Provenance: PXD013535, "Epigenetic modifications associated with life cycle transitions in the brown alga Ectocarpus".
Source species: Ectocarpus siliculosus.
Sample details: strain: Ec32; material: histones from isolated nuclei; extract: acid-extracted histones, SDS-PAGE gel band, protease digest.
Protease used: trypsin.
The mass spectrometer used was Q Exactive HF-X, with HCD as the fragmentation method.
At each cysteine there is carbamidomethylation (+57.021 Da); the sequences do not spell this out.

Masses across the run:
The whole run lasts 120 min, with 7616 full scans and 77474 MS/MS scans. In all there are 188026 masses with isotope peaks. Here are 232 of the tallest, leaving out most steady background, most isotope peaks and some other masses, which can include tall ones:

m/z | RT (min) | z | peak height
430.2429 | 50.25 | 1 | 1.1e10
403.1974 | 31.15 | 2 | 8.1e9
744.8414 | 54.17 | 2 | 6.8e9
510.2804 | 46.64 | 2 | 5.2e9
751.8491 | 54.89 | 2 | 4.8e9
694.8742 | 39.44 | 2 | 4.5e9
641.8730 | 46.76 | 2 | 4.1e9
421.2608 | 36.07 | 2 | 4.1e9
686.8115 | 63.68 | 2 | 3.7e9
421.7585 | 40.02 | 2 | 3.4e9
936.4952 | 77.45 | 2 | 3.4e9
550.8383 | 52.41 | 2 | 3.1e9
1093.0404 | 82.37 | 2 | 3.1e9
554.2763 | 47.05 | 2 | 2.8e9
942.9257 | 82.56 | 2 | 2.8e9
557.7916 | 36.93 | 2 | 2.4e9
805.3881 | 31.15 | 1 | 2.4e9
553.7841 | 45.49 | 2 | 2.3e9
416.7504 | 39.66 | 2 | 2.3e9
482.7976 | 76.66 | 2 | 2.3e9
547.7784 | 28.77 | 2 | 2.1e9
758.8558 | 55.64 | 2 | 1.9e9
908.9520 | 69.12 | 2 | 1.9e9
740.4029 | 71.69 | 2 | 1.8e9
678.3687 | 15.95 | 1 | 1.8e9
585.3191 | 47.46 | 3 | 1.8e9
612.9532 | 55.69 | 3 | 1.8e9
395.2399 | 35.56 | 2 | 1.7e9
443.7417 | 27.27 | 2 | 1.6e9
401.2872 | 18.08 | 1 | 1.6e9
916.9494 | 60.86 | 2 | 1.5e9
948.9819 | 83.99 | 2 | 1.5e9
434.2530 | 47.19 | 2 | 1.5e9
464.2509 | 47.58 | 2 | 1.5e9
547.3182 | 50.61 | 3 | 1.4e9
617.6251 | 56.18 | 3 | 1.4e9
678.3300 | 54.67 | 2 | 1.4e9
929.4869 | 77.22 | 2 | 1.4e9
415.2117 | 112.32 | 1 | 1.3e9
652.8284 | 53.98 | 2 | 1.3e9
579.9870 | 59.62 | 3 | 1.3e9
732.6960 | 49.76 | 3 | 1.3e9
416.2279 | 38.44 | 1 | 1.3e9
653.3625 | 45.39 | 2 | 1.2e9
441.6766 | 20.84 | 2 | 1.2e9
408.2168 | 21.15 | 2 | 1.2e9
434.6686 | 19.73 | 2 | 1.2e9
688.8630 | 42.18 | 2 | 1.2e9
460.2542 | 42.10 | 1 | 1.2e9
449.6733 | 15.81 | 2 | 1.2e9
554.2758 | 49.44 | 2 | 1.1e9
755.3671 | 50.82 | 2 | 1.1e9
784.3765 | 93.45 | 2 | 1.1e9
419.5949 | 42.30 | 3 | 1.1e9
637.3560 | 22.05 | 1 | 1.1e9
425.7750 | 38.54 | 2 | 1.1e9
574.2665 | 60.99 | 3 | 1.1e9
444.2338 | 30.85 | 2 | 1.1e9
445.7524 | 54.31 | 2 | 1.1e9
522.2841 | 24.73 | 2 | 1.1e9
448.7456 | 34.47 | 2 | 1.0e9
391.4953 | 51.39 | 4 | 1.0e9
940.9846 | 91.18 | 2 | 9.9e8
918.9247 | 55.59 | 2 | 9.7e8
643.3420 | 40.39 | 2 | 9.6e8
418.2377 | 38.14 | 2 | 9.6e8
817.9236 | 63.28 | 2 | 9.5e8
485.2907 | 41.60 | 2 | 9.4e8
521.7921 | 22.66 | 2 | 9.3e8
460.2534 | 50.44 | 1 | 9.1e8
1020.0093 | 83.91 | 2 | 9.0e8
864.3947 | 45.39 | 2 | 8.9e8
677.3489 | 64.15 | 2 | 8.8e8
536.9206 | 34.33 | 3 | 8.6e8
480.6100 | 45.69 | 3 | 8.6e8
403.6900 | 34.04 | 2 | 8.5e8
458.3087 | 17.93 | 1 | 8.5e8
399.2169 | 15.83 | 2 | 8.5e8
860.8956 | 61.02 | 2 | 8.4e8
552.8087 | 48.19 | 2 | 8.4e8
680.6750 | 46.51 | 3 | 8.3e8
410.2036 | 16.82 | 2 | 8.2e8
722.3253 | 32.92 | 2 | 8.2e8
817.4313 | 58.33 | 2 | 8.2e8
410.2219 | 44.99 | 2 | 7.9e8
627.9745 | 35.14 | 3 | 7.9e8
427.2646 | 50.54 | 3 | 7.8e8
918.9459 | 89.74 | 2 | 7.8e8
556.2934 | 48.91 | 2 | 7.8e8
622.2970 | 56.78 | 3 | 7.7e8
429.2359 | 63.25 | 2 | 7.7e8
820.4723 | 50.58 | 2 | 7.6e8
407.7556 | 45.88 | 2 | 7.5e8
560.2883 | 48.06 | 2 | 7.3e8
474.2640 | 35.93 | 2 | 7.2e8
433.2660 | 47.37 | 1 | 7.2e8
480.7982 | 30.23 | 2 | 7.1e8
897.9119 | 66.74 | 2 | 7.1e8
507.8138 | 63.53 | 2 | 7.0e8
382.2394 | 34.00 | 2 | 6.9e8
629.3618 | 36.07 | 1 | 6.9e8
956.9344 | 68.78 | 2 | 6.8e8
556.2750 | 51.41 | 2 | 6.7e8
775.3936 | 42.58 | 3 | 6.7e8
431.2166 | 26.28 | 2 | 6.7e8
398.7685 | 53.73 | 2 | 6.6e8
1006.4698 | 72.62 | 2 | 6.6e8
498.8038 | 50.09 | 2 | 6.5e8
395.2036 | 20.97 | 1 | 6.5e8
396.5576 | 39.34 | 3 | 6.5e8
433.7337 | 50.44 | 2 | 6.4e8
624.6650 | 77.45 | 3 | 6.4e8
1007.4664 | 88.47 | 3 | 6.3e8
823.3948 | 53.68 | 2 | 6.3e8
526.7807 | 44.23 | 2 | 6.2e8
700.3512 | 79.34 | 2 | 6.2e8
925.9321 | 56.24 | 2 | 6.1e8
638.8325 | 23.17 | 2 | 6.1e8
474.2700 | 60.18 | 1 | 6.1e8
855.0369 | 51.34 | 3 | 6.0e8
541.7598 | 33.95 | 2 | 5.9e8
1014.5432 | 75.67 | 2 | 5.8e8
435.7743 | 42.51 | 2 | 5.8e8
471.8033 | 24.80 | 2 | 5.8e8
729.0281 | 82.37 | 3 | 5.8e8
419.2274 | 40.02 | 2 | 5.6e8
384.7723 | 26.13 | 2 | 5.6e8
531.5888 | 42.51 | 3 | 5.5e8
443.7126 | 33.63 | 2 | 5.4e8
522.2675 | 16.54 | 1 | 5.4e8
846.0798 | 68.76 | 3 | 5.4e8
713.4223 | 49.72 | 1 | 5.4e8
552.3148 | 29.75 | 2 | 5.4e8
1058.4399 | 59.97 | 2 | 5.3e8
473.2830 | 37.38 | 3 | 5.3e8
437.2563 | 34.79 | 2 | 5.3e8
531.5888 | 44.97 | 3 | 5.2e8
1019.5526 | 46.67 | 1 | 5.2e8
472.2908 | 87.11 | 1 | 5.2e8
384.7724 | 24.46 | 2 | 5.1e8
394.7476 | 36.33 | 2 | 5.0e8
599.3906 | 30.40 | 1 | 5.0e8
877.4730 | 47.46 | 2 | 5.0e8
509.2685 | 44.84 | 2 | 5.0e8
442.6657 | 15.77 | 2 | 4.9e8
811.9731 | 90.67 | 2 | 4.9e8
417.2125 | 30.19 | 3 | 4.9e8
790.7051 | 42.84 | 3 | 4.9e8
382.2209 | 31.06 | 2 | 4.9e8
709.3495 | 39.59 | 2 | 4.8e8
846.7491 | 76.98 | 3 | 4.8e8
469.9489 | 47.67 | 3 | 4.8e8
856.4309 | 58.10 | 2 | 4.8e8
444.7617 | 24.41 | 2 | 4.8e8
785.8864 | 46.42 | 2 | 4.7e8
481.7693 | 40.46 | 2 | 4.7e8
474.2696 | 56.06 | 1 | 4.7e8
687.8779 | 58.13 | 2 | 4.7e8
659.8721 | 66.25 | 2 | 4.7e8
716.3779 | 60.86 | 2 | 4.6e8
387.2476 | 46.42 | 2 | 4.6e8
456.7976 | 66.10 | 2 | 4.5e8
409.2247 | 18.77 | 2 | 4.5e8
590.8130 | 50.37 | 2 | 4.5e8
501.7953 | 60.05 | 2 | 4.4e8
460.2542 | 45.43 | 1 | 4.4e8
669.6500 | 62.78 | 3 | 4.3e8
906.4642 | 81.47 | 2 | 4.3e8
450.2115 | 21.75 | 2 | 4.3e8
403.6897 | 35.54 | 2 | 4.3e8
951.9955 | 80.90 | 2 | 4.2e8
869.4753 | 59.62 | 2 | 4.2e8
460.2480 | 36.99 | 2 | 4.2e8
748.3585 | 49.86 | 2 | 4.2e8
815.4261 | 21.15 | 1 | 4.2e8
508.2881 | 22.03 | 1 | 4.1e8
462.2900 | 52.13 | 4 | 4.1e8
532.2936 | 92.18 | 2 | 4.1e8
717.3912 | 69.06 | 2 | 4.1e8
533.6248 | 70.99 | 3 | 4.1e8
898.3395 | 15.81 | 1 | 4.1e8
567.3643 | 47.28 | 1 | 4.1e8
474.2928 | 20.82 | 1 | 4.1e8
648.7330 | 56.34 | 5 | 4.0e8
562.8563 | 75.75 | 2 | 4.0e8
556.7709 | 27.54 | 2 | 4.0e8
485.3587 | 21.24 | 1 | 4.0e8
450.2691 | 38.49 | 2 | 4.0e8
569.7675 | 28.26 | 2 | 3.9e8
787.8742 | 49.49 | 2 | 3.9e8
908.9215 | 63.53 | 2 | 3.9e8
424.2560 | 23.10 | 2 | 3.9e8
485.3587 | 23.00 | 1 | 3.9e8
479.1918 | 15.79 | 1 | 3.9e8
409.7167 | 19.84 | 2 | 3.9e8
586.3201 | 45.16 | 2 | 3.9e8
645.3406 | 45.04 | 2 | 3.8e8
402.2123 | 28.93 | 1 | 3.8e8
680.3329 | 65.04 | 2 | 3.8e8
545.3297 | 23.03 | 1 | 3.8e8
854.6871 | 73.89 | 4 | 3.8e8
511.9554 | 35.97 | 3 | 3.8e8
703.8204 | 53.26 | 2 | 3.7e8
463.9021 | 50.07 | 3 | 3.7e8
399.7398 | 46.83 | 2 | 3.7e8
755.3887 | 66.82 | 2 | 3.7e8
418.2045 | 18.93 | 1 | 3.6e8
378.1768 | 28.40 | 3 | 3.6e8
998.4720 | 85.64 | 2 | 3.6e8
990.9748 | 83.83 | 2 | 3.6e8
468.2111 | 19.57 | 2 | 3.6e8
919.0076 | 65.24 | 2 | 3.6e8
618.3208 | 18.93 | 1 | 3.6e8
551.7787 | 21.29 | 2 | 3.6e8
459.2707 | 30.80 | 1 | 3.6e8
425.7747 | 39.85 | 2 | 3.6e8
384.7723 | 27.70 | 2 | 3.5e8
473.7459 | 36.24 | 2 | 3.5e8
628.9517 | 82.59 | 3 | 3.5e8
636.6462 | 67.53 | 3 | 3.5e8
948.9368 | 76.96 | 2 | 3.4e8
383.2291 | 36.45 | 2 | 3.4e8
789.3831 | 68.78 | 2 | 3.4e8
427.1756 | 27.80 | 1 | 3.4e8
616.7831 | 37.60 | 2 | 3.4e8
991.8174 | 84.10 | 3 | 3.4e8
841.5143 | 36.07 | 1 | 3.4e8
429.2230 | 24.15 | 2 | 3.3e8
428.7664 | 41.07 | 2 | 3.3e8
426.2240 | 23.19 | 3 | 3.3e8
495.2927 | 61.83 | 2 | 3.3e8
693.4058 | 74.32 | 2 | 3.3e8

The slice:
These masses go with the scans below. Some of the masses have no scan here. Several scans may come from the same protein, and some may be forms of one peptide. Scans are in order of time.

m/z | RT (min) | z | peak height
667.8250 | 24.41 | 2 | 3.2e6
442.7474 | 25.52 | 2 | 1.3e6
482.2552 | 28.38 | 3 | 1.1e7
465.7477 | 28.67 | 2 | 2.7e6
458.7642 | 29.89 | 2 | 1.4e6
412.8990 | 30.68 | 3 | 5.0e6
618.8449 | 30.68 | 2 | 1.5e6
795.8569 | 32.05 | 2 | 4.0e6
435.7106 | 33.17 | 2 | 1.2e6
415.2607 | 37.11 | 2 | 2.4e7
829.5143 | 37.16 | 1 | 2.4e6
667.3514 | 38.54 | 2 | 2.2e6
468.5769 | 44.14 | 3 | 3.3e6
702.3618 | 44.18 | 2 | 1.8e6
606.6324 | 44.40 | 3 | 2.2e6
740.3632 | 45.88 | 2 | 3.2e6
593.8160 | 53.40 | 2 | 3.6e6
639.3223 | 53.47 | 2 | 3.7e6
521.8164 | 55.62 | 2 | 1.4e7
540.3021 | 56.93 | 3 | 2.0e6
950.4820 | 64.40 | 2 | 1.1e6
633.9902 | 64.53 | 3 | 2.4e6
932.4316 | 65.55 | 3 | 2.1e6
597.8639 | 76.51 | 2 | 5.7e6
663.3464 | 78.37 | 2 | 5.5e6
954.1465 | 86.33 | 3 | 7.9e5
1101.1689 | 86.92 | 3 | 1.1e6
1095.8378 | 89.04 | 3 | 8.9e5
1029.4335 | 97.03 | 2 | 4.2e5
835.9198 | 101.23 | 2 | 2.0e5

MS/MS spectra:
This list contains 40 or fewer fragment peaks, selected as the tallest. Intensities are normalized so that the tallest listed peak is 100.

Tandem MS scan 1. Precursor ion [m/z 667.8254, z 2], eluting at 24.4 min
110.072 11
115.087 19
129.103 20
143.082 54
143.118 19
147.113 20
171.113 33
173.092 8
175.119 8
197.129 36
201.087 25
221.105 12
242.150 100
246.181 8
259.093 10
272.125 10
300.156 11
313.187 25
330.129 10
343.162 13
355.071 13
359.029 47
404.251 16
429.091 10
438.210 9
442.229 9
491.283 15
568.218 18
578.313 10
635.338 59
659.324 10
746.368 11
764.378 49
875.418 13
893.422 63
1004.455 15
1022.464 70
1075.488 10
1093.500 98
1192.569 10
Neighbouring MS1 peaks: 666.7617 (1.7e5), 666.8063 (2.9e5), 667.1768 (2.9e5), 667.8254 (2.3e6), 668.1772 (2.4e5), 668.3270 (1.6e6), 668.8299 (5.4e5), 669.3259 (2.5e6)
Peptide candidates:
1. AAVAEEEGSSGTVK [99%]
Protein: Plastid lipid-associated protein/fibrillin conserved domain-containing protein (Esi_0044_0134, D8LNG8)
Ion assignments:
147.113  y(1)
246.181  y(2)
404.251  y(4)
491.283  y(5)
578.313  y(6)
635.338  y(7)
764.378  y(8)
893.422  y(9)
1022.464  y(10)
1093.500  y(11)
1192.569  y(12)
143.082  b(2)
242.150  b(3)
313.187  b(4)
442.229  b(5)
129.103  y(1)-H2O
746.368  y(8)-H2O
875.418  y(9)-H2O
438.210  y(9)-H2O 2+
1004.455  y(10)-H2O
1075.488  y(11)-H2O
115.087  a(2)
143.118  internal AV-CO
171.113  internal AV
173.092  internal AE-CO
201.087  internal AE
259.093  internal EE
300.156  internal VAE
330.129  internal AEE

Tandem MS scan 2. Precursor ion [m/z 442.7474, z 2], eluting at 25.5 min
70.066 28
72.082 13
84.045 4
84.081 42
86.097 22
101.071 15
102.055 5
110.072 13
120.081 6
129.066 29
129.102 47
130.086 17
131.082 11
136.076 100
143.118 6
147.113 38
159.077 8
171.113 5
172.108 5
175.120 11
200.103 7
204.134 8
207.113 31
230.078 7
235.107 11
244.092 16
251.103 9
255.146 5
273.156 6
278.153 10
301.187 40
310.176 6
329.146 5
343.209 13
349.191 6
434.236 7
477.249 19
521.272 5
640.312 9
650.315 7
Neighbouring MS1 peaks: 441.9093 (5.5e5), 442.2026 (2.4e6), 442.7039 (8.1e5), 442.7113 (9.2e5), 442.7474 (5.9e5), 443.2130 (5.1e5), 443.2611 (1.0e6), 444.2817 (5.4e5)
Peptide candidates:
1. KAVEFYK [90%]
Protein: Plastid lipid-associated protein/fibrillin conserved domain-containing protein (Esi_0044_0134, D8LNG8)
Ion assignments:
147.113  y(1)
310.176  y(2)
129.102  y(1)-H2O
130.086  y(1)-NH3
434.236  precursor-NH3 2+
72.082  Imm-V
84.045  Imm-E-H2O
84.081  Imm-K-NH3
102.055  Imm-E
120.081  Imm-F
136.076  Imm-Y
Another precursor seems to contribute: AGDYGAAMK (2+, m/z 442.20): b(2) 129.066, b(3) 244.092, y(2) 278.153, y(3) 349.191, y(5) 477.249, y(6) 640.312

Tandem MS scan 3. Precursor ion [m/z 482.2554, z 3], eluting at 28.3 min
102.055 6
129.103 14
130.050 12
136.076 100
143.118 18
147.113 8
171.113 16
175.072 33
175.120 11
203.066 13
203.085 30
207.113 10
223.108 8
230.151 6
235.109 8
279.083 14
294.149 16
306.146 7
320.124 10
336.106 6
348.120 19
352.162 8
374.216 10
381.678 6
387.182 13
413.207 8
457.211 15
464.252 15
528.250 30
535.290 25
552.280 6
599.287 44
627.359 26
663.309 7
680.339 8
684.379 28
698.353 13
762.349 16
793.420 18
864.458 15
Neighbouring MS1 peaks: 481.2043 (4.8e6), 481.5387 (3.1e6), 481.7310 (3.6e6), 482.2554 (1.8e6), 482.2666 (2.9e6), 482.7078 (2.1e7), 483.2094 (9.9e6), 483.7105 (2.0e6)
Peptide candidates:
1. KKEGSAAPASAGSAGR [40%]
2. RRESEDGLVLDR [15%]
The fragments do not clearly separate these candidates.
Protein: Uncharacterized protein (Esi_0181_0037, D8LGU8), if the peptide is right
Ion assignments for the first candidate:
175.120  y(1)
129.103  b(2) 2+
464.252  b(10) 2+
294.149  y(7)-H2O 2+
102.055  Imm-E
Another precursor seems to contribute: VALQQYNK (2+, m/z 482.27): y(1) 147.113, b(2) 171.113, y(4) 552.280, y(5) 680.339, y(6) 793.420, y(7) 864.458

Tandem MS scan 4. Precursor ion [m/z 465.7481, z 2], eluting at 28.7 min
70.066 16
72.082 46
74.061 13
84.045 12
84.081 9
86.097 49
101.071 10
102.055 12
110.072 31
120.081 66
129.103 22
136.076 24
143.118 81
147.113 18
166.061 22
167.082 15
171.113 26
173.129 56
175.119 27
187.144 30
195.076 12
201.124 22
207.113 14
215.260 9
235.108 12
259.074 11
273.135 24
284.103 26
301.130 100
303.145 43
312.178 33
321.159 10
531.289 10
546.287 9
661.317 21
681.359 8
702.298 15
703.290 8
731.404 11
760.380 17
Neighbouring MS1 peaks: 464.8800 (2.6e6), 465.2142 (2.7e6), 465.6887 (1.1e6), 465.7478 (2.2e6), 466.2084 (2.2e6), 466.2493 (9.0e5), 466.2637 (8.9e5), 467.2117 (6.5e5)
Peptide candidates:
1. GIVDEGAAAK [90%]
Protein: START domain-containing protein (Esi_0000_0067, D8LAW9)
Ion assignments:
147.113  y(1)
546.287  y(6)
661.317  y(7)
760.380  y(8)
171.113  b(2)
129.103  y(1)-H2O
201.124  y(2)-NH3
143.118  a(2)
72.082  Imm-V
84.045  Imm-E-H2O
84.081  Imm-K-NH3
86.097  Imm-L/I
102.055  Imm-E

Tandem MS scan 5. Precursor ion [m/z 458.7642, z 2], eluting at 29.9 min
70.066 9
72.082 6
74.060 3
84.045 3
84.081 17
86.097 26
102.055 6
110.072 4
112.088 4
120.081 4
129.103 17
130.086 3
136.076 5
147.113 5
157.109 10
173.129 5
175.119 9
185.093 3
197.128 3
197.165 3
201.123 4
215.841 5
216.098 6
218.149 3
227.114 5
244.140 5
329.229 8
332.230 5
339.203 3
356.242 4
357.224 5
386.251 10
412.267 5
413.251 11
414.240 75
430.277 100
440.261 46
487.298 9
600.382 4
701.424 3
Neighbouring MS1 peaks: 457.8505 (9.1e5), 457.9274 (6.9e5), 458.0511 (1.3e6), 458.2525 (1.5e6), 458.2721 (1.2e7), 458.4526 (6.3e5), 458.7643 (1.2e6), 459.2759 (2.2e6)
Peptide candidates:
1. TNTIAAVAR [90%]
Protein: asparagine--tRNA ligase (ASNRS, D7G2B1)
Ion assignments:
175.119  y(1)
487.298  y(5)
600.382  y(6)
701.424  y(7)
216.098  b(2)
157.109  y(1)-H2O
74.060  a(1)
72.082  Imm-V
86.097  Imm-L/I
112.088  Imm-R-NH3

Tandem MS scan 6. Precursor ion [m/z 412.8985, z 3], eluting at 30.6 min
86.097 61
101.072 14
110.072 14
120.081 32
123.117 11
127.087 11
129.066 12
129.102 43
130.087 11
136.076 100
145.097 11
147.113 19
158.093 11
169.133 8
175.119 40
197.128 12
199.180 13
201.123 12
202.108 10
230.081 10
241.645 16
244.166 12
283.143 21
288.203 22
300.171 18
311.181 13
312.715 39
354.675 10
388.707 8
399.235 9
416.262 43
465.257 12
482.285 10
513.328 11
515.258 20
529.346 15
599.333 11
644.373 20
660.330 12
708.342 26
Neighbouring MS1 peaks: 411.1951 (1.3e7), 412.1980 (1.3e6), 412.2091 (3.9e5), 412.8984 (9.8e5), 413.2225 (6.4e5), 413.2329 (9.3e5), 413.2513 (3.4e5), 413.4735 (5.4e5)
Peptide candidates:
1. GPRPGQDLQLR [99%]
Protein: Heat shock protein 40 (Hsp, D8LIJ8)
Ion assignments:
175.119  y(1)
288.203  y(2)
416.262  y(3)
529.346  y(4)
644.373  y(5)
311.181  b(3)
465.257  b(5)
708.342  b(7)
354.675  b(7) 2+
158.093  y(1)-NH3
399.235  y(3)-NH3
127.087  a(2)
86.097  Imm-L/I
101.072  Imm-Q

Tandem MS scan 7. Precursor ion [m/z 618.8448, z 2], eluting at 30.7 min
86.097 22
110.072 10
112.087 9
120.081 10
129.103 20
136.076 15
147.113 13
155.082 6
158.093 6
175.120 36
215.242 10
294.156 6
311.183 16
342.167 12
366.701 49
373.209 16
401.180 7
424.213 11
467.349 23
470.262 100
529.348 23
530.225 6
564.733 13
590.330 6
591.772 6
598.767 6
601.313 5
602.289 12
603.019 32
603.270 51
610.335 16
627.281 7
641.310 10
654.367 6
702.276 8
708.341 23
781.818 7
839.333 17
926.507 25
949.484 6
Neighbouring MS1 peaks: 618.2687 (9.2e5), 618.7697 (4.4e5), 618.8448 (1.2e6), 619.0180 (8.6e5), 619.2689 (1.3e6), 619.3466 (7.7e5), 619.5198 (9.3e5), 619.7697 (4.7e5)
Same neutral mass as scan 6, at another charge and at about the same time. The peaks in common include scan 6's b(3), b(7), y(1) and y(4).
Peptide candidates:
1. GPRPGQDLQLR [99%]
Protein: Heat shock protein 40 (Hsp, D8LIJ8)
Ion assignments:
175.120  y(1)
529.348  y(4)
926.507  y(8)
590.330  y(10) 2+
155.082  b(2)
311.183  b(3)
708.341  b(7)
949.484  b(9)
158.093  y(1)-NH3
294.156  b(3)-NH3
610.335  precursor-NH3 2+
470.262  internal DLQL
86.097  Imm-L/I
112.087  Imm-R-NH3

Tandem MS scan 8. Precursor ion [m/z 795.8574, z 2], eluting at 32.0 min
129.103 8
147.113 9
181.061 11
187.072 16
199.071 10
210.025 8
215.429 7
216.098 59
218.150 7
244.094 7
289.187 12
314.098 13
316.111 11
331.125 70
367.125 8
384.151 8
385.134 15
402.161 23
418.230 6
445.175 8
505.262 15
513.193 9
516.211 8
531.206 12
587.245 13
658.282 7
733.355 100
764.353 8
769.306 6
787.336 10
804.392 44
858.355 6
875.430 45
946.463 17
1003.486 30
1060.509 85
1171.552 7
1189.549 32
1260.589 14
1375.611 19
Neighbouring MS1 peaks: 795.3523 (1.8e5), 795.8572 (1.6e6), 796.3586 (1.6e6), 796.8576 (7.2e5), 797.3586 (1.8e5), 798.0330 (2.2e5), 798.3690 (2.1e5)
Peptide candidates:
1. SQDAEGGAAAPMSEAAK [99%]
Protein: Plastid lipid-associated protein/fibrillin conserved domain-containing protein (Esi_0044_0134, D8LNG8)
Ion assignments:
147.113  y(1)
218.150  y(2)
289.187  y(3)
418.230  y(4)
505.262  y(5)
733.355  y(7)
804.392  y(8)
875.430  y(9)
946.463  y(10)
1003.486  y(11)
1060.509  y(12)
1189.549  y(13)
1260.589  y(14)
1375.611  y(15)
216.098  b(2)
331.125  b(3)
402.161  b(4)
531.206  b(5)
858.355  b(10)
129.103  y(1)-H2O
1171.552  y(13)-H2O
199.071  b(2)-NH3
314.098  b(3)-NH3
384.151  b(4)-H2O
385.134  b(4)-NH3
513.193  b(5)-H2O
769.306  b(9)-H2O
187.072  internal DA
244.094  internal QD
316.111  internal DAE
445.175  internal PMSE
516.211  internal PMSEA
587.245  internal PMSEAA

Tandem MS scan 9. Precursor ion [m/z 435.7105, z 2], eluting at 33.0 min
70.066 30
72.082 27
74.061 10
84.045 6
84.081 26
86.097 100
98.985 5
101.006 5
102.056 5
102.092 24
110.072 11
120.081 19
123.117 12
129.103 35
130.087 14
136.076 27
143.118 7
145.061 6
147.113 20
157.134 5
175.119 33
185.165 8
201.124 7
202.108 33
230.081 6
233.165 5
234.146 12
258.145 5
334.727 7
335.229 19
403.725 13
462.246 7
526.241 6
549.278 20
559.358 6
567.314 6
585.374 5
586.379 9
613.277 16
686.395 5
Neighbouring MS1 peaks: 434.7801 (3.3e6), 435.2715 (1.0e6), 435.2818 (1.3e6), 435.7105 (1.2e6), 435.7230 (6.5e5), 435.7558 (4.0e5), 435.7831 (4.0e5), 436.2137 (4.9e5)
Peptide candidates:
1. SGISGFM(ox)R [98%]
Protein: Heat shock protein 40 (Hsp, D8LIJ8)
Ion assignments:
175.119  y(1)
526.241  y(4)
613.277  y(5)
145.061  b(2)
258.145  b(3)
462.246  y(4)-CH4SO
549.278  y(5)-CH4SO
86.097  Imm-L/I
120.081  Imm-F

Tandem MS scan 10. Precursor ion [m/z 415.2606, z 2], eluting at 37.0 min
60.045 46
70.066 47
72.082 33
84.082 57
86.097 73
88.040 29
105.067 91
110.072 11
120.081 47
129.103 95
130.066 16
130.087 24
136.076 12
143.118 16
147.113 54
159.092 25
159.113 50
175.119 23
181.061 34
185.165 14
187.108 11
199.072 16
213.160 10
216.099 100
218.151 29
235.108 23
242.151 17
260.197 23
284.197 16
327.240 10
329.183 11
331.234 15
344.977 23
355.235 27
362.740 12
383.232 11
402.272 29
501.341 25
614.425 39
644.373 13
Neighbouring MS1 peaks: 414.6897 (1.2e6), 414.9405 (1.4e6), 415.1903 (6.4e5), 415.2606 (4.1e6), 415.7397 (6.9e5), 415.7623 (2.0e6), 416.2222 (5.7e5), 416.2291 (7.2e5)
Peptide candidates:
1. SQLVAAIK [99%]
Protein: Plastid lipid-associated protein/fibrillin conserved domain-containing protein (Esi_0044_0134, D8LNG8)
Ion assignments:
147.113  y(1)
260.197  y(2)
331.234  y(3)
402.272  y(4)
501.341  y(5)
614.425  y(6)
216.099  b(2)
329.183  b(3)
129.103  y(1)-H2O
130.087  y(1)-NH3
199.072  b(2)-NH3
60.045  a(1)
242.151  internal VAA
284.197  internal LVA
355.235  internal LVAA
72.082  Imm-V
84.082  Imm-K-NH3
86.097  Imm-L/I

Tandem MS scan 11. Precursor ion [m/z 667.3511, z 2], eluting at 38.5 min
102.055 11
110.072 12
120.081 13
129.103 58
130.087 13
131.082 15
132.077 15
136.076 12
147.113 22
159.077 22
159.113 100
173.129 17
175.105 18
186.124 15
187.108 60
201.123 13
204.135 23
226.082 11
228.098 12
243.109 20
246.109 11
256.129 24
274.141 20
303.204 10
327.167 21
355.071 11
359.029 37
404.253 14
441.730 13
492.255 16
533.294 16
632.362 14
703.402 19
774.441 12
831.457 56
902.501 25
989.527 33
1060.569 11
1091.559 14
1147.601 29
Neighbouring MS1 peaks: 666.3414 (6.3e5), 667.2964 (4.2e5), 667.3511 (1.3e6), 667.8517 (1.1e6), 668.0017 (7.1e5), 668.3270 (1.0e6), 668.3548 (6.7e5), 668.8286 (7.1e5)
Peptide candidates:
1. SVSASAGAAVETVGK [99%]
Protein: Plastid lipid-associated protein/fibrillin conserved domain-containing protein (Esi_0044_0134, D8LNG8)
Ion assignments:
147.113  y(1)
204.135  y(2)
303.204  y(3)
404.253  y(4)
533.294  y(5)
632.362  y(6)
703.402  y(7)
774.441  y(8)
831.457  y(9)
902.501  y(10)
989.527  y(11)
1060.569  y(12)
1147.601  y(13)
187.108  b(2)
274.141  b(3)
129.103  y(1)-H2O
130.087  y(1)-NH3
186.124  y(2)-H2O
256.129  b(3)-H2O
327.167  b(4)-H2O
159.113  a(2)
131.082  internal SA-CO
159.077  internal SA
173.129  internal TV-CO
201.123  internal TV
228.098  internal SAS-H2O
246.109  internal SAS
102.055  Imm-E

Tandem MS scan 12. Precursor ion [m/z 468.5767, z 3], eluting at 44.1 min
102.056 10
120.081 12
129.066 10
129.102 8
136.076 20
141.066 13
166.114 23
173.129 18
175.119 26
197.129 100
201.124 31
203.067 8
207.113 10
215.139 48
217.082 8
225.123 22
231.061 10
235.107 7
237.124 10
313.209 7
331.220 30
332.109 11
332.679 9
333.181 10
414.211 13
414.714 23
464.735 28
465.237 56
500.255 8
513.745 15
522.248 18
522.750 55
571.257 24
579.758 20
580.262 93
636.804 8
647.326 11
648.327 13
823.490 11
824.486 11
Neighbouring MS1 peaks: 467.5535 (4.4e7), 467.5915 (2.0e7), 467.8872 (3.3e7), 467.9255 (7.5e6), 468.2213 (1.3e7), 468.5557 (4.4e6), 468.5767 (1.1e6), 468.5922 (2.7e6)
Peptide candidates:
1. SLDVTYHVVEGGK [45%]
Protein: Heat shock protein 40 (Hsp, D8LIJ8), if the peptide is right
Ion assignments:
201.124  b(2)
129.102  y(1)-H2O
173.129  a(2)
102.056  Imm-E
136.076  Imm-Y

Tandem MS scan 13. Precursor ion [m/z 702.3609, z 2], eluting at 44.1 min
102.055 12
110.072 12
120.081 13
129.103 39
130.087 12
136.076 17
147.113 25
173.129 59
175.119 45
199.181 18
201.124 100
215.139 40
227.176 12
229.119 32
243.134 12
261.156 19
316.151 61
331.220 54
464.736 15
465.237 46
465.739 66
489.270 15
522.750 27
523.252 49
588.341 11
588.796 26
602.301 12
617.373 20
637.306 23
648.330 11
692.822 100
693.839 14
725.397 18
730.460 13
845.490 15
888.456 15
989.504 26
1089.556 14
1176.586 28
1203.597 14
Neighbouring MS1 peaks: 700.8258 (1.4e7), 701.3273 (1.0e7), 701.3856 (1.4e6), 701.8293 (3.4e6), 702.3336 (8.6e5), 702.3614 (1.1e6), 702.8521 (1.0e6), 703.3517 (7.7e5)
Peptide candidates:
1. SLDVTYHVVEGGK [99%]
Protein: Heat shock protein 40 (Hsp, D8LIJ8)
Ion assignments:
147.113  y(1)
261.156  y(3)
489.270  y(5)
588.341  y(6)
725.397  y(7)
888.456  y(8)
989.504  y(9)
1203.597  y(11)
602.301  y(11) 2+
201.124  b(2)
316.151  b(3)
129.103  y(1)-H2O
130.087  y(1)-NH3
173.129  a(2)
102.055  Imm-E
110.072  Imm-H
136.076  Imm-Y

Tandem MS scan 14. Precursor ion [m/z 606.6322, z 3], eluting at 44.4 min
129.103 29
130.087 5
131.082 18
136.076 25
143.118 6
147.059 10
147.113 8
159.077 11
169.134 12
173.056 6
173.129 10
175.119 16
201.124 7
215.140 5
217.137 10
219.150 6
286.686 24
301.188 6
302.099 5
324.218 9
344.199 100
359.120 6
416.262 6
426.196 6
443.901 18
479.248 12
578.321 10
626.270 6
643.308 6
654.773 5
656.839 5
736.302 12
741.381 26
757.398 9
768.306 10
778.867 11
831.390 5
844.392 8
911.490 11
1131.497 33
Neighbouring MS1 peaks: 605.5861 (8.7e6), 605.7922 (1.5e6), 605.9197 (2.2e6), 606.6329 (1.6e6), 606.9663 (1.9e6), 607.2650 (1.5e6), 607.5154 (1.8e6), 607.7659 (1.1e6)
Peptide candidates:
1. LMEDLREEDDRLAGR [90%]
Protein: Heat shock protein 40 (Hsp, D8LIJ8)
Ion assignments:
175.119  y(1)
416.262  y(4)
286.686  y(5) 2+
344.199  y(6) 2+
1131.497  b(9)
656.839  y(11)-NH3 2+
778.867  y(13)-NH3 2+
844.392  y(14)-NH3 2+
217.137  a(2)

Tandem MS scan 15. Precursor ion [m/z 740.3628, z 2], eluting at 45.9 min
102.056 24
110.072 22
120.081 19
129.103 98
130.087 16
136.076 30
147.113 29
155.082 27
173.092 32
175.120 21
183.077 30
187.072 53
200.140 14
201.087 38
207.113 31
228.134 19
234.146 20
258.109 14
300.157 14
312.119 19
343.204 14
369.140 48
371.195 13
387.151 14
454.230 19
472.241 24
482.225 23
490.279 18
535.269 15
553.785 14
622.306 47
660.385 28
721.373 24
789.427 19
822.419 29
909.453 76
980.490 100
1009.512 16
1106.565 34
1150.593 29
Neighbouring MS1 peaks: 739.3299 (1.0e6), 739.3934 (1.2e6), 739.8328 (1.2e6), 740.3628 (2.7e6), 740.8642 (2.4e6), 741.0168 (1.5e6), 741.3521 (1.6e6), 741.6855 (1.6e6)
Peptide candidates:
1. EAEGLASTVSSDVSK [99%]
Protein: Plastid lipid-associated protein/fibrillin conserved domain-containing protein (Esi_0044_0134, D8LNG8)
Ion assignments:
147.113  y(1)
234.146  y(2)
535.269  y(5)
622.306  y(6)
721.373  y(7)
822.419  y(8)
909.453  y(9)
980.490  y(10)
1150.593  y(12)
201.087  b(2)
387.151  b(4)
129.103  y(1)-H2O
130.087  y(1)-NH3
183.077  b(2)-H2O
312.119  b(3)-H2O
369.140  b(4)-H2O
482.225  b(5)-H2O
102.056  a(1)
173.092  a(2)
187.072  internal EG
258.109  internal AEG
300.157  internal EGL
371.195  internal AEGL
Another precursor seems to contribute: SFKPNHGGANTPGYEGIFAPR (3+, m/z 739.70): y(1) 175.120, y(4) 490.279, y(6) 660.385, y(7) 789.427, y(9) 1009.512, y(10) 1106.565

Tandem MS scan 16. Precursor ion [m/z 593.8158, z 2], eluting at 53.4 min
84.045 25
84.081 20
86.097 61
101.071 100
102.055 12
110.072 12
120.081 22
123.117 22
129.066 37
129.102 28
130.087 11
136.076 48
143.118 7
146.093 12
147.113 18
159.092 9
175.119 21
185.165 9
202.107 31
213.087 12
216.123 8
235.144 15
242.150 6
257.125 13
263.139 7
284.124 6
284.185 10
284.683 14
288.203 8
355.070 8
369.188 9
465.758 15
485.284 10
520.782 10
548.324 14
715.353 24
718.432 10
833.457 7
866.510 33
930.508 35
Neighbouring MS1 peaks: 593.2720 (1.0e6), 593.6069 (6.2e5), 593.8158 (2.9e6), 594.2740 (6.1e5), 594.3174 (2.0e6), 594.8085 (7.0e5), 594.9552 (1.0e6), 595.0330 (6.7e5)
Peptide candidates:
1. GAQPDAVLM(ox)LR [99%]
Protein: Heat shock protein 40 (Hsp, D8LIJ8)
Ion assignments:
175.119  y(1)
288.203  y(2)
548.324  y(4)
718.432  y(6)
833.457  y(7)
930.508  y(8)
465.758  y(8) 2+
129.066  b(2)
257.125  b(3)
866.510  y(8)-CH4SO
520.782  y(9)-H2O 2+
101.071  a(2)
213.087  internal PD
284.124  internal PDA
84.045  Imm-Q-NH3
86.097  Imm-L/I

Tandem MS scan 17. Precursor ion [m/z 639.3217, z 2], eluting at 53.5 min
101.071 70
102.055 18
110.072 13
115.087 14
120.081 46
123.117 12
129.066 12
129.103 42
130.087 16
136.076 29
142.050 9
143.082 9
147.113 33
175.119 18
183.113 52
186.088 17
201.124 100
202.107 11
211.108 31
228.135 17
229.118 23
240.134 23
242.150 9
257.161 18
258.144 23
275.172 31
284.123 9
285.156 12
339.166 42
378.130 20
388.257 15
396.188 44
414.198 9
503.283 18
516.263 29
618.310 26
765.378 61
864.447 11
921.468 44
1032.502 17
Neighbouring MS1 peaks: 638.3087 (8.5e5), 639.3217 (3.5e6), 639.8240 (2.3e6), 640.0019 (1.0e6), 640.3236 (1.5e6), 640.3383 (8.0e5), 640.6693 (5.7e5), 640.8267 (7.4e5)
Peptide candidates:
1. EVQGVFDDIQK [99%]
Protein: Plastid lipid-associated protein/fibrillin conserved domain-containing protein (Esi_0044_0134, D8LNG8)
Ion assignments:
147.113  y(1)
275.172  y(2)
388.257  y(3)
503.283  y(4)
618.310  y(5)
765.378  y(6)
864.447  y(7)
921.468  y(8)
229.118  b(2)
414.198  b(4)
129.103  y(1)-H2O
130.087  y(1)-NH3
257.161  y(2)-H2O
258.144  y(2)-NH3
1032.502  y(9)-NH3
516.263  y(9)-H2O 2+
211.108  b(2)-H2O
339.166  b(3)-H2O
396.188  b(4)-H2O
102.055  a(1)
201.124  a(2)
186.088  internal QG
228.135  internal VQ
242.150  internal IQ
285.156  internal VQG
378.130  internal FDD
101.071  Imm-Q
120.081  Imm-F

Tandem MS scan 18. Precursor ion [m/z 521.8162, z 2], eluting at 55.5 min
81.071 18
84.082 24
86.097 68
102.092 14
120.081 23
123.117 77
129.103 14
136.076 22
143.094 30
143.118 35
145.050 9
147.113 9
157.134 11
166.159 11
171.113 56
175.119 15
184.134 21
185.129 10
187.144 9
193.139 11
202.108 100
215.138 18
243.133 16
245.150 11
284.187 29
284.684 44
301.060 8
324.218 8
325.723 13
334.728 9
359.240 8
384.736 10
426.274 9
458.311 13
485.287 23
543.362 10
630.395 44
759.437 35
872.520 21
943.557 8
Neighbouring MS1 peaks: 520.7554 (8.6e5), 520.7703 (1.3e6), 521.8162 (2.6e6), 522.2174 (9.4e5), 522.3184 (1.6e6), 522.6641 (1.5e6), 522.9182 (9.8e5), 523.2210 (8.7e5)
Peptide candidates: not identified

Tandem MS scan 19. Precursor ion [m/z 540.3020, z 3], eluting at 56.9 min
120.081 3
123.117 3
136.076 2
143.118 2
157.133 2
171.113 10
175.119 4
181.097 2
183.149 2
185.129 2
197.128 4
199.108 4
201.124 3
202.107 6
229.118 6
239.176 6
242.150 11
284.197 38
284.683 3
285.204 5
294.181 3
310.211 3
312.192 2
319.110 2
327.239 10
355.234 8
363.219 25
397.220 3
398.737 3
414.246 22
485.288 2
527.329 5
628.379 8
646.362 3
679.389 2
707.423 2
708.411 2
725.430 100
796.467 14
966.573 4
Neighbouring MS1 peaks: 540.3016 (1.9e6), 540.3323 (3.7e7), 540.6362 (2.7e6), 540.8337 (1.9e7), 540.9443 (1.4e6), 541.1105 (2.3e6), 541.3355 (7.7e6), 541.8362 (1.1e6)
Peptide candidates:
1. VEVPGGVESGIAIHVR [60%]
Protein: Heat shock protein 40 (Hsp, D8LIJ8), if the peptide is right
Ion assignments:
175.119  y(1)
646.362  y(13) 2+
229.118  b(2)
201.124  a(2)
Another precursor seems to contribute: LGLAPTIPAAR (2+, m/z 540.33): b(2) 171.113, b(3) 284.197, b(4) 355.234, y(4) 414.246, y(5) 527.329, y(6) 628.379, y(7) 725.430, y(8) 796.467, y(10) 966.573

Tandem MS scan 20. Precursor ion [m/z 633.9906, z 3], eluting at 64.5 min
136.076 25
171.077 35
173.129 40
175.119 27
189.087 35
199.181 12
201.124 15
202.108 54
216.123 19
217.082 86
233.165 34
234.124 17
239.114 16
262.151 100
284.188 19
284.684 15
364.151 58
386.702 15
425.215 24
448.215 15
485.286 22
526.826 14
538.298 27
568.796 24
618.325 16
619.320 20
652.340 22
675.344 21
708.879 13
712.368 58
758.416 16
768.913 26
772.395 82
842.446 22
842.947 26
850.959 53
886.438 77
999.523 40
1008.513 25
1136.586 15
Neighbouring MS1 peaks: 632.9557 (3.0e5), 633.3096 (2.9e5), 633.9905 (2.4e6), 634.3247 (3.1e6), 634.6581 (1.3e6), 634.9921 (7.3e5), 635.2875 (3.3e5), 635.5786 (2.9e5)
Peptide candidates:
1. TDFISVTHINPGGIADSR [99%]
Protein: START domain-containing protein (Esi_0000_0067, D8LAW9)
Ion assignments:
175.119  y(1)
262.151  y(2)
448.215  y(4)
618.325  y(6)
675.344  y(7)
772.395  y(8)
386.702  y(8) 2+
886.438  y(9)
999.523  y(10)
1136.586  y(11)
568.796  y(11) 2+
619.320  y(12) 2+
712.368  y(14) 2+
768.913  y(15) 2+
842.446  y(16) 2+
217.082  b(2)
364.151  b(3)
189.087  a(2)
173.129  internal IS-CO
201.124  internal IS
239.114  internal TH
425.215  internal SVTH
842.947  y(16) 2+ M+1

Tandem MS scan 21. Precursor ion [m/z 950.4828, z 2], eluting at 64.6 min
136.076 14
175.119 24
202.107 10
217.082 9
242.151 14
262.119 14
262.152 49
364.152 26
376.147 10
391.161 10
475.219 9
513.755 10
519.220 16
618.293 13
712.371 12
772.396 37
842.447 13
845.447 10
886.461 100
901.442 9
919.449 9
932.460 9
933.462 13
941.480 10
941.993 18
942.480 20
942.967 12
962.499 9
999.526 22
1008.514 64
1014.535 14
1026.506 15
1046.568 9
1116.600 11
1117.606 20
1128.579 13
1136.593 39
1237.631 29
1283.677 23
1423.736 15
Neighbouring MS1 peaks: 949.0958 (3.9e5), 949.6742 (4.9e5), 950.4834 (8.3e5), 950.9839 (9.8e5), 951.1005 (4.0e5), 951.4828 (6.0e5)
Same neutral mass as scan 20, in a different charge state and at about the same time. The peaks in common include scan 20's b(3), y(1), y(2), y(8), y(10), y(11), y(14) 2+ and y(16) 2+.
Peptide candidates:
1. TDFISVTHINPGGIADSR [99%]
Protein: START domain-containing protein (Esi_0000_0067, D8LAW9)
Ion assignments:
175.119  y(1)
262.152  y(2)
772.396  y(8)
999.526  y(10)
1136.593  y(11)
1237.631  y(12)
1423.736  y(14)
712.371  y(14) 2+
842.447  y(16) 2+
217.082  b(2)
364.152  b(3)
901.442  b(8)
1014.535  b(9)
1128.579  b(10)
941.480  precursor-H2O 2+
242.151  internal GIA

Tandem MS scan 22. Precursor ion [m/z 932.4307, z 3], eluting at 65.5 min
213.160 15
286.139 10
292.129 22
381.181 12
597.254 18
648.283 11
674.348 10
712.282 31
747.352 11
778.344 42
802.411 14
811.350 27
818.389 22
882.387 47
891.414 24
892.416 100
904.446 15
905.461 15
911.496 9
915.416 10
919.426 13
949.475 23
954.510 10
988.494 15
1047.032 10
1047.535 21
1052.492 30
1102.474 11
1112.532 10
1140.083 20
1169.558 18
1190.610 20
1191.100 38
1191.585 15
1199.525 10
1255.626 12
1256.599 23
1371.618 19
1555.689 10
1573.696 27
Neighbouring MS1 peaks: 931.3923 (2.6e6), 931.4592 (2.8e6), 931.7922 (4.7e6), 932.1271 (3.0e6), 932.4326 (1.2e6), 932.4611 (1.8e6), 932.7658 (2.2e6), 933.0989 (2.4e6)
Peptide candidates: no peptide assigned

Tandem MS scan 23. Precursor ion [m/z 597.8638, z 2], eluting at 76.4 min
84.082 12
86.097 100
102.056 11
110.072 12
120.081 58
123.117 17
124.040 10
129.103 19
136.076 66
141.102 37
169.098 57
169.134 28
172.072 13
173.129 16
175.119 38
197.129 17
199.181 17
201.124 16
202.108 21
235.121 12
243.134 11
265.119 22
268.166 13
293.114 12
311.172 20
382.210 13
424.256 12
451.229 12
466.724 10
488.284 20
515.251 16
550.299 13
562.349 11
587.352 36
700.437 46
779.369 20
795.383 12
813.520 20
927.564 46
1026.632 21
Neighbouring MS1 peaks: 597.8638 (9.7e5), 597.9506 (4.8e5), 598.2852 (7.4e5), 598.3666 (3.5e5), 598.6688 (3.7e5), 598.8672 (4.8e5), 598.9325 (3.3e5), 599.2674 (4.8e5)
Peptide candidates:
1. APVNLLVALER [99%]
Protein: START domain-containing protein (Esi_0000_0067, D8LAW9)
Ion assignments:
175.119  y(1)
488.284  y(4)
587.352  y(5)
700.437  y(6)
813.520  y(7)
927.564  y(8)
1026.632  y(9)
562.349  y(10) 2+
169.098  b(2)
268.166  b(3)
382.210  b(4)
141.102  a(2)
169.134  internal PV-CO
197.129  internal PV
243.134  internal LE
311.172  internal PVN
424.256  internal PVNL
86.097  Imm-L/I
102.056  Imm-E

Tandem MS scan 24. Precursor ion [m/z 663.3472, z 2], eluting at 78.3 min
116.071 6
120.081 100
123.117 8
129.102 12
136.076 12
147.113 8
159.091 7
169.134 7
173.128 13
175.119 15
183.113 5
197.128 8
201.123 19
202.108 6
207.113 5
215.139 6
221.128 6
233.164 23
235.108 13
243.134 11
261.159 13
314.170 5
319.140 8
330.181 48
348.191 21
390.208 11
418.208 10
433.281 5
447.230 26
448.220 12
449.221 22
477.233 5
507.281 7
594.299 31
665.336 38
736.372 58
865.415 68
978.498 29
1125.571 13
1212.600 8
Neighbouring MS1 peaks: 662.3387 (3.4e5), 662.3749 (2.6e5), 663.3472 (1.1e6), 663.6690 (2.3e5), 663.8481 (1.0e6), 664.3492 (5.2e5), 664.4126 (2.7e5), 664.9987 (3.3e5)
Peptide candidates:
1. LSFLEAAFGTNR [99%]
Protein: Heat shock protein 40 (Hsp, D8LIJ8)
Ion assignments:
175.119  y(1)
390.208  y(3)
447.230  y(4)
594.299  y(5)
665.336  y(6)
736.372  y(7)
865.415  y(8)
978.498  y(9)
1125.571  y(10)
1212.600  y(11)
201.123  b(2)
348.191  b(3)
183.113  b(2)-H2O
330.181  b(3)-H2O
173.128  a(2)
207.113  internal SF-CO
215.139  internal LE-CO
233.164  internal FL-CO
235.108  internal SF
243.134  internal LE
261.159  internal FL
314.170  internal LEA
477.233  internal SFLE
120.081  Imm-F

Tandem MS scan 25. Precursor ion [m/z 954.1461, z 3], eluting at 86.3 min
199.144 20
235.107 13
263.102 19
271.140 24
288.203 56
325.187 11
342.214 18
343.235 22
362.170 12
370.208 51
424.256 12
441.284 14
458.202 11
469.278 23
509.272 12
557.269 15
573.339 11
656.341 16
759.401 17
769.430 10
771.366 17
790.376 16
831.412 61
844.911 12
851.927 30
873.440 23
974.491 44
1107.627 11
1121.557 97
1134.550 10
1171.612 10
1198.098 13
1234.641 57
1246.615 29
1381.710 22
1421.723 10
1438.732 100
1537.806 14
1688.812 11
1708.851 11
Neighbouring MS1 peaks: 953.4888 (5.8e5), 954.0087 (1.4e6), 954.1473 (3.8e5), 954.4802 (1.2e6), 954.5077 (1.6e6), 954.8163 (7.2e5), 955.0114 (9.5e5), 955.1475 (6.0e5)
Peptide candidates: no reliable match
Some peaks fit a peptide that may have been co-isolated: VVGNVGFIFTNGELGDIR (2+, m/z 954.01): b(2) 199.144, y(2) 288.203, b(4) 370.208, b(5) 469.278, y(5) 573.339, y(7) 759.401, y(8) 873.440, y(9) 974.491, y(10) 1121.557, y(11) 1234.641, y(12) 1381.710, y(13) 1438.732, y(14) 1537.806

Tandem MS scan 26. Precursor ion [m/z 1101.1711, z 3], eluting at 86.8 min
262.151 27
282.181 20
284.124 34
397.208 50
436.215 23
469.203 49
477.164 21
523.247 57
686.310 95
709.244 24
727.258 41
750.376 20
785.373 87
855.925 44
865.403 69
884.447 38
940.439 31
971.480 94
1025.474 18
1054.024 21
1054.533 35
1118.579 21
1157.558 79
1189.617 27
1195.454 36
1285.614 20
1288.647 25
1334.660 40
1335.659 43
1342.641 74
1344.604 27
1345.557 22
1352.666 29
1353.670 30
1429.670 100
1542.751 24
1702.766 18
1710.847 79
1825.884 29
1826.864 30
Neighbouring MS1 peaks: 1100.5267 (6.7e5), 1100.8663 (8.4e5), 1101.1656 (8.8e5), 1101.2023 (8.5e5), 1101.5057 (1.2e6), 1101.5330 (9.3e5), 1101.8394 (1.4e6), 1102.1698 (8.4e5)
Peptide candidates:
1. AM(ox)EESYPADANPLADPALSGQWSVVYSSSSR [99%]
Protein: Plastid lipid-associated protein/fibrillin conserved domain-containing protein (Esi_0044_0134, D8LNG8)
Ion assignments:
262.151  y(2)
436.215  y(4)
523.247  y(5)
686.310  y(6)
785.373  y(7)
884.447  y(8)
971.480  y(9)
1157.558  y(10)
1285.614  y(11)
1342.641  y(12)
1429.670  y(13)
1542.751  y(14)
1710.847  y(16)
855.925  y(16) 2+
1825.884  y(17)
1054.024  y(20) 2+
477.164  b(4)
727.258  b(6)
1195.454  b(11)
940.439  y(18)-NH3 2+
284.124  b(3)-CH4SO
709.244  b(6)-H2O
282.181  internal PLA
397.208  internal PLAD
469.203  internal PADAN
1054.533  y(20) 2+ M+1

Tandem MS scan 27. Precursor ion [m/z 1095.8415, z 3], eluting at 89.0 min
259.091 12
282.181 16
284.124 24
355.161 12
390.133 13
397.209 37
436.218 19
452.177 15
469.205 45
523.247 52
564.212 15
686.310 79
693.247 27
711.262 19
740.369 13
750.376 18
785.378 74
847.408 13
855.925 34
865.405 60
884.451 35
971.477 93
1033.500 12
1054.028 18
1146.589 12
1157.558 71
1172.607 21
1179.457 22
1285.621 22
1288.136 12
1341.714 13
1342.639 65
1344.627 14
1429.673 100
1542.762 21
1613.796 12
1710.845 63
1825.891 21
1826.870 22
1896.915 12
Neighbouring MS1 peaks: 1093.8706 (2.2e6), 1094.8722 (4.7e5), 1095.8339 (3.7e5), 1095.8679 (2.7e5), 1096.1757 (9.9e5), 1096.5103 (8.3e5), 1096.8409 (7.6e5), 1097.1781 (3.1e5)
Against scan 26, the neutral mass is about 15.99 Da lighter. Recurring here: scan 26's y(11), y(12), y(13), y(14), y(16), y(16) 2+, y(17) and y(20) 2+. Moved by the same mass: that scan's b(6) to 711.262, b(11) to 1179.457.
Peptide candidates:
1. AMEESYPADANPLADPALSGQWSVVYSSSSR [99%]
Protein: Plastid lipid-associated protein/fibrillin conserved domain-containing protein (Esi_0044_0134, D8LNG8)
Ion assignments:
436.218  y(4)
523.247  y(5)
686.310  y(6)
785.378  y(7)
884.451  y(8)
971.477  y(9)
1157.558  y(10)
1285.621  y(11)
1342.639  y(12)
1429.673  y(13)
1542.762  y(14)
1613.796  y(15)
1710.845  y(16)
855.925  y(16) 2+
1825.891  y(17)
1896.915  y(18)
1054.028  y(20) 2+
1288.136  y(25) 2+
711.262  b(6)
1179.457  b(11)
847.408  y(16)-NH3 2+
693.247  b(6)-H2O
259.091  internal EE
282.181  internal PLA
284.124  internal PAD
355.161  internal PADA
390.133  internal MEE
397.209  internal PLAD
469.205  internal PADAN

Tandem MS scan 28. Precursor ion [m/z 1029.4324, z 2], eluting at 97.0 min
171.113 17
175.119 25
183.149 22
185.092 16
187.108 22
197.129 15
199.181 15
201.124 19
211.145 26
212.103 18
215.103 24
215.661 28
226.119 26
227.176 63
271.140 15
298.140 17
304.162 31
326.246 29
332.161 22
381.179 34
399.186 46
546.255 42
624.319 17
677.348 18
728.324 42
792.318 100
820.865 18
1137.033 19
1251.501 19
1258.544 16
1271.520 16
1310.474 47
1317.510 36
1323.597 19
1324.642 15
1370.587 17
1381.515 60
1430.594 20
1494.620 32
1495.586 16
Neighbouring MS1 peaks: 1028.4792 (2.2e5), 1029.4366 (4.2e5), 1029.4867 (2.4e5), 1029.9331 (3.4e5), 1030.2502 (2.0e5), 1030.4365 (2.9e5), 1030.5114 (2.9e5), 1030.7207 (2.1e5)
Peptide candidates: no confident match

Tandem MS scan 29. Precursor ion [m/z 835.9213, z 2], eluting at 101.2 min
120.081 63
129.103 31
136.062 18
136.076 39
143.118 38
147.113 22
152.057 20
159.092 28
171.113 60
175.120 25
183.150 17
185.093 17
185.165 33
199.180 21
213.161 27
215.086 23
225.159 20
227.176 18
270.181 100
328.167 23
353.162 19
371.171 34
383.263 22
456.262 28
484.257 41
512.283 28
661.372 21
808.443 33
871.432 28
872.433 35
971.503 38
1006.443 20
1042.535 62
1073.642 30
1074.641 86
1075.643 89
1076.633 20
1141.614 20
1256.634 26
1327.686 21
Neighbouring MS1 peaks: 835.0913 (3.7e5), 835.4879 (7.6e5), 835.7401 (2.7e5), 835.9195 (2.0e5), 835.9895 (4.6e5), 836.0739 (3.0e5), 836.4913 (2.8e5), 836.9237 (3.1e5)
Peptide candidates: unassigned

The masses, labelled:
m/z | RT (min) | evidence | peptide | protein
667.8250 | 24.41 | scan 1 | AAVAEEEGSSGTVK | Plastid lipid-associated protein/fibrillin conserved domain-containing protein (D8LNG8)
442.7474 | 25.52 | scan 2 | KAVEFYK | Plastid lipid-associated protein/fibrillin conserved domain-containing protein (D8LNG8)
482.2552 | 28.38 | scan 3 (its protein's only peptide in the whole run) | KKEGSAAPASAGSAGR (only a guess) | Uncharacterized protein (D8LGU8), if the peptide is right (rests on one peptide)
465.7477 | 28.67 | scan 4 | GIVDEGAAAK | START domain-containing protein (D8LAW9)
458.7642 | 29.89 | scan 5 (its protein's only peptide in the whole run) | TNTIAAVAR | ASNRS (rests on one peptide)
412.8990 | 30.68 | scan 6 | GPRPGQDLQLR | Hsp
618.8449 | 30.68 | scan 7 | GPRPGQDLQLR | Hsp
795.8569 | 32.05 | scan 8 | SQDAEGGAAAPMSEAAK | Plastid lipid-associated protein/fibrillin conserved domain-containing protein (D8LNG8)
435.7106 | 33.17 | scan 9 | SGISGFM(ox)R | Hsp
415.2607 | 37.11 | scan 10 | SQLVAAIK | Plastid lipid-associated protein/fibrillin conserved domain-containing protein (D8LNG8)
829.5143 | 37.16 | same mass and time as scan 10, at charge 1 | SQLVAAIK | Plastid lipid-associated protein/fibrillin conserved domain-containing protein (D8LNG8)
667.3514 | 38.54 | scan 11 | SVSASAGAAVETVGK | Plastid lipid-associated protein/fibrillin conserved domain-containing protein (D8LNG8)
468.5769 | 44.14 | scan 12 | SLDVTYHVVEGGK (only a guess) | Hsp, if the peptide is right
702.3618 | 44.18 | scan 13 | SLDVTYHVVEGGK | Hsp
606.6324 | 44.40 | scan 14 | LMEDLREEDDRLAGR | Hsp
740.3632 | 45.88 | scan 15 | EAEGLASTVSSDVSK | Plastid lipid-associated protein/fibrillin conserved domain-containing protein (D8LNG8)
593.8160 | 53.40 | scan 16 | GAQPDAVLM(ox)LR | Hsp
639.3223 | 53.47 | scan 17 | EVQGVFDDIQK | Plastid lipid-associated protein/fibrillin conserved domain-containing protein (D8LNG8)
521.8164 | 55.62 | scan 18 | unknown | -
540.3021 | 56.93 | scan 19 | VEVPGGVESGIAIHVR (uncertain) | Hsp, if the peptide is right
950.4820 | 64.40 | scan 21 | TDFISVTHINPGGIADSR | START domain-containing protein (D8LAW9)
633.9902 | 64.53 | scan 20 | TDFISVTHINPGGIADSR | START domain-containing protein (D8LAW9)
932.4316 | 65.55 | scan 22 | unknown | -
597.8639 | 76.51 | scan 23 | APVNLLVALER | START domain-containing protein (D8LAW9)
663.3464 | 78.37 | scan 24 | LSFLEAAFGTNR | Hsp
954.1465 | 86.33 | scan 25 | unknown | -
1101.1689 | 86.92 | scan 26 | AM(ox)EESYPADANPLADPALSGQWSVVYSSSSR | Plastid lipid-associated protein/fibrillin conserved domain-containing protein (D8LNG8)
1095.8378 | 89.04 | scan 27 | AMEESYPADANPLADPALSGQWSVVYSSSSR | Plastid lipid-associated protein/fibrillin conserved domain-containing protein (D8LNG8)
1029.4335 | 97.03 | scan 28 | unknown | -
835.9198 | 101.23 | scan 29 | unknown | -

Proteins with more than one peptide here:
- Scans 1, 2, 8, 10, 11, 15, 17, 26 and 27: 8 peptides of Plastid lipid-associated protein/fibrillin conserved domain-containing protein (Esi_0044_0134, D8LNG8). These scans cover residues 143-157, 165-179, 186-199, 205-222, 231-247 and 273-311 of its 332 residues.
- Scans 4, 20, 21 and 23: 3 peptides of START domain-containing protein (Esi_0000_0067, D8LAW9). These scans cover residues 299-308, 427-444 and 457-467 of its 489 residues.
- Scans 6, 7, 9, 13, 14, 16 and 24: 6 peptides of Heat shock protein 40 (Hsp, D8LIJ8). These scans cover residues 239-249, 252-276, 368-378, 416-430 and 468-475 of its 502 residues. Scans 12 and 19 may belong here too.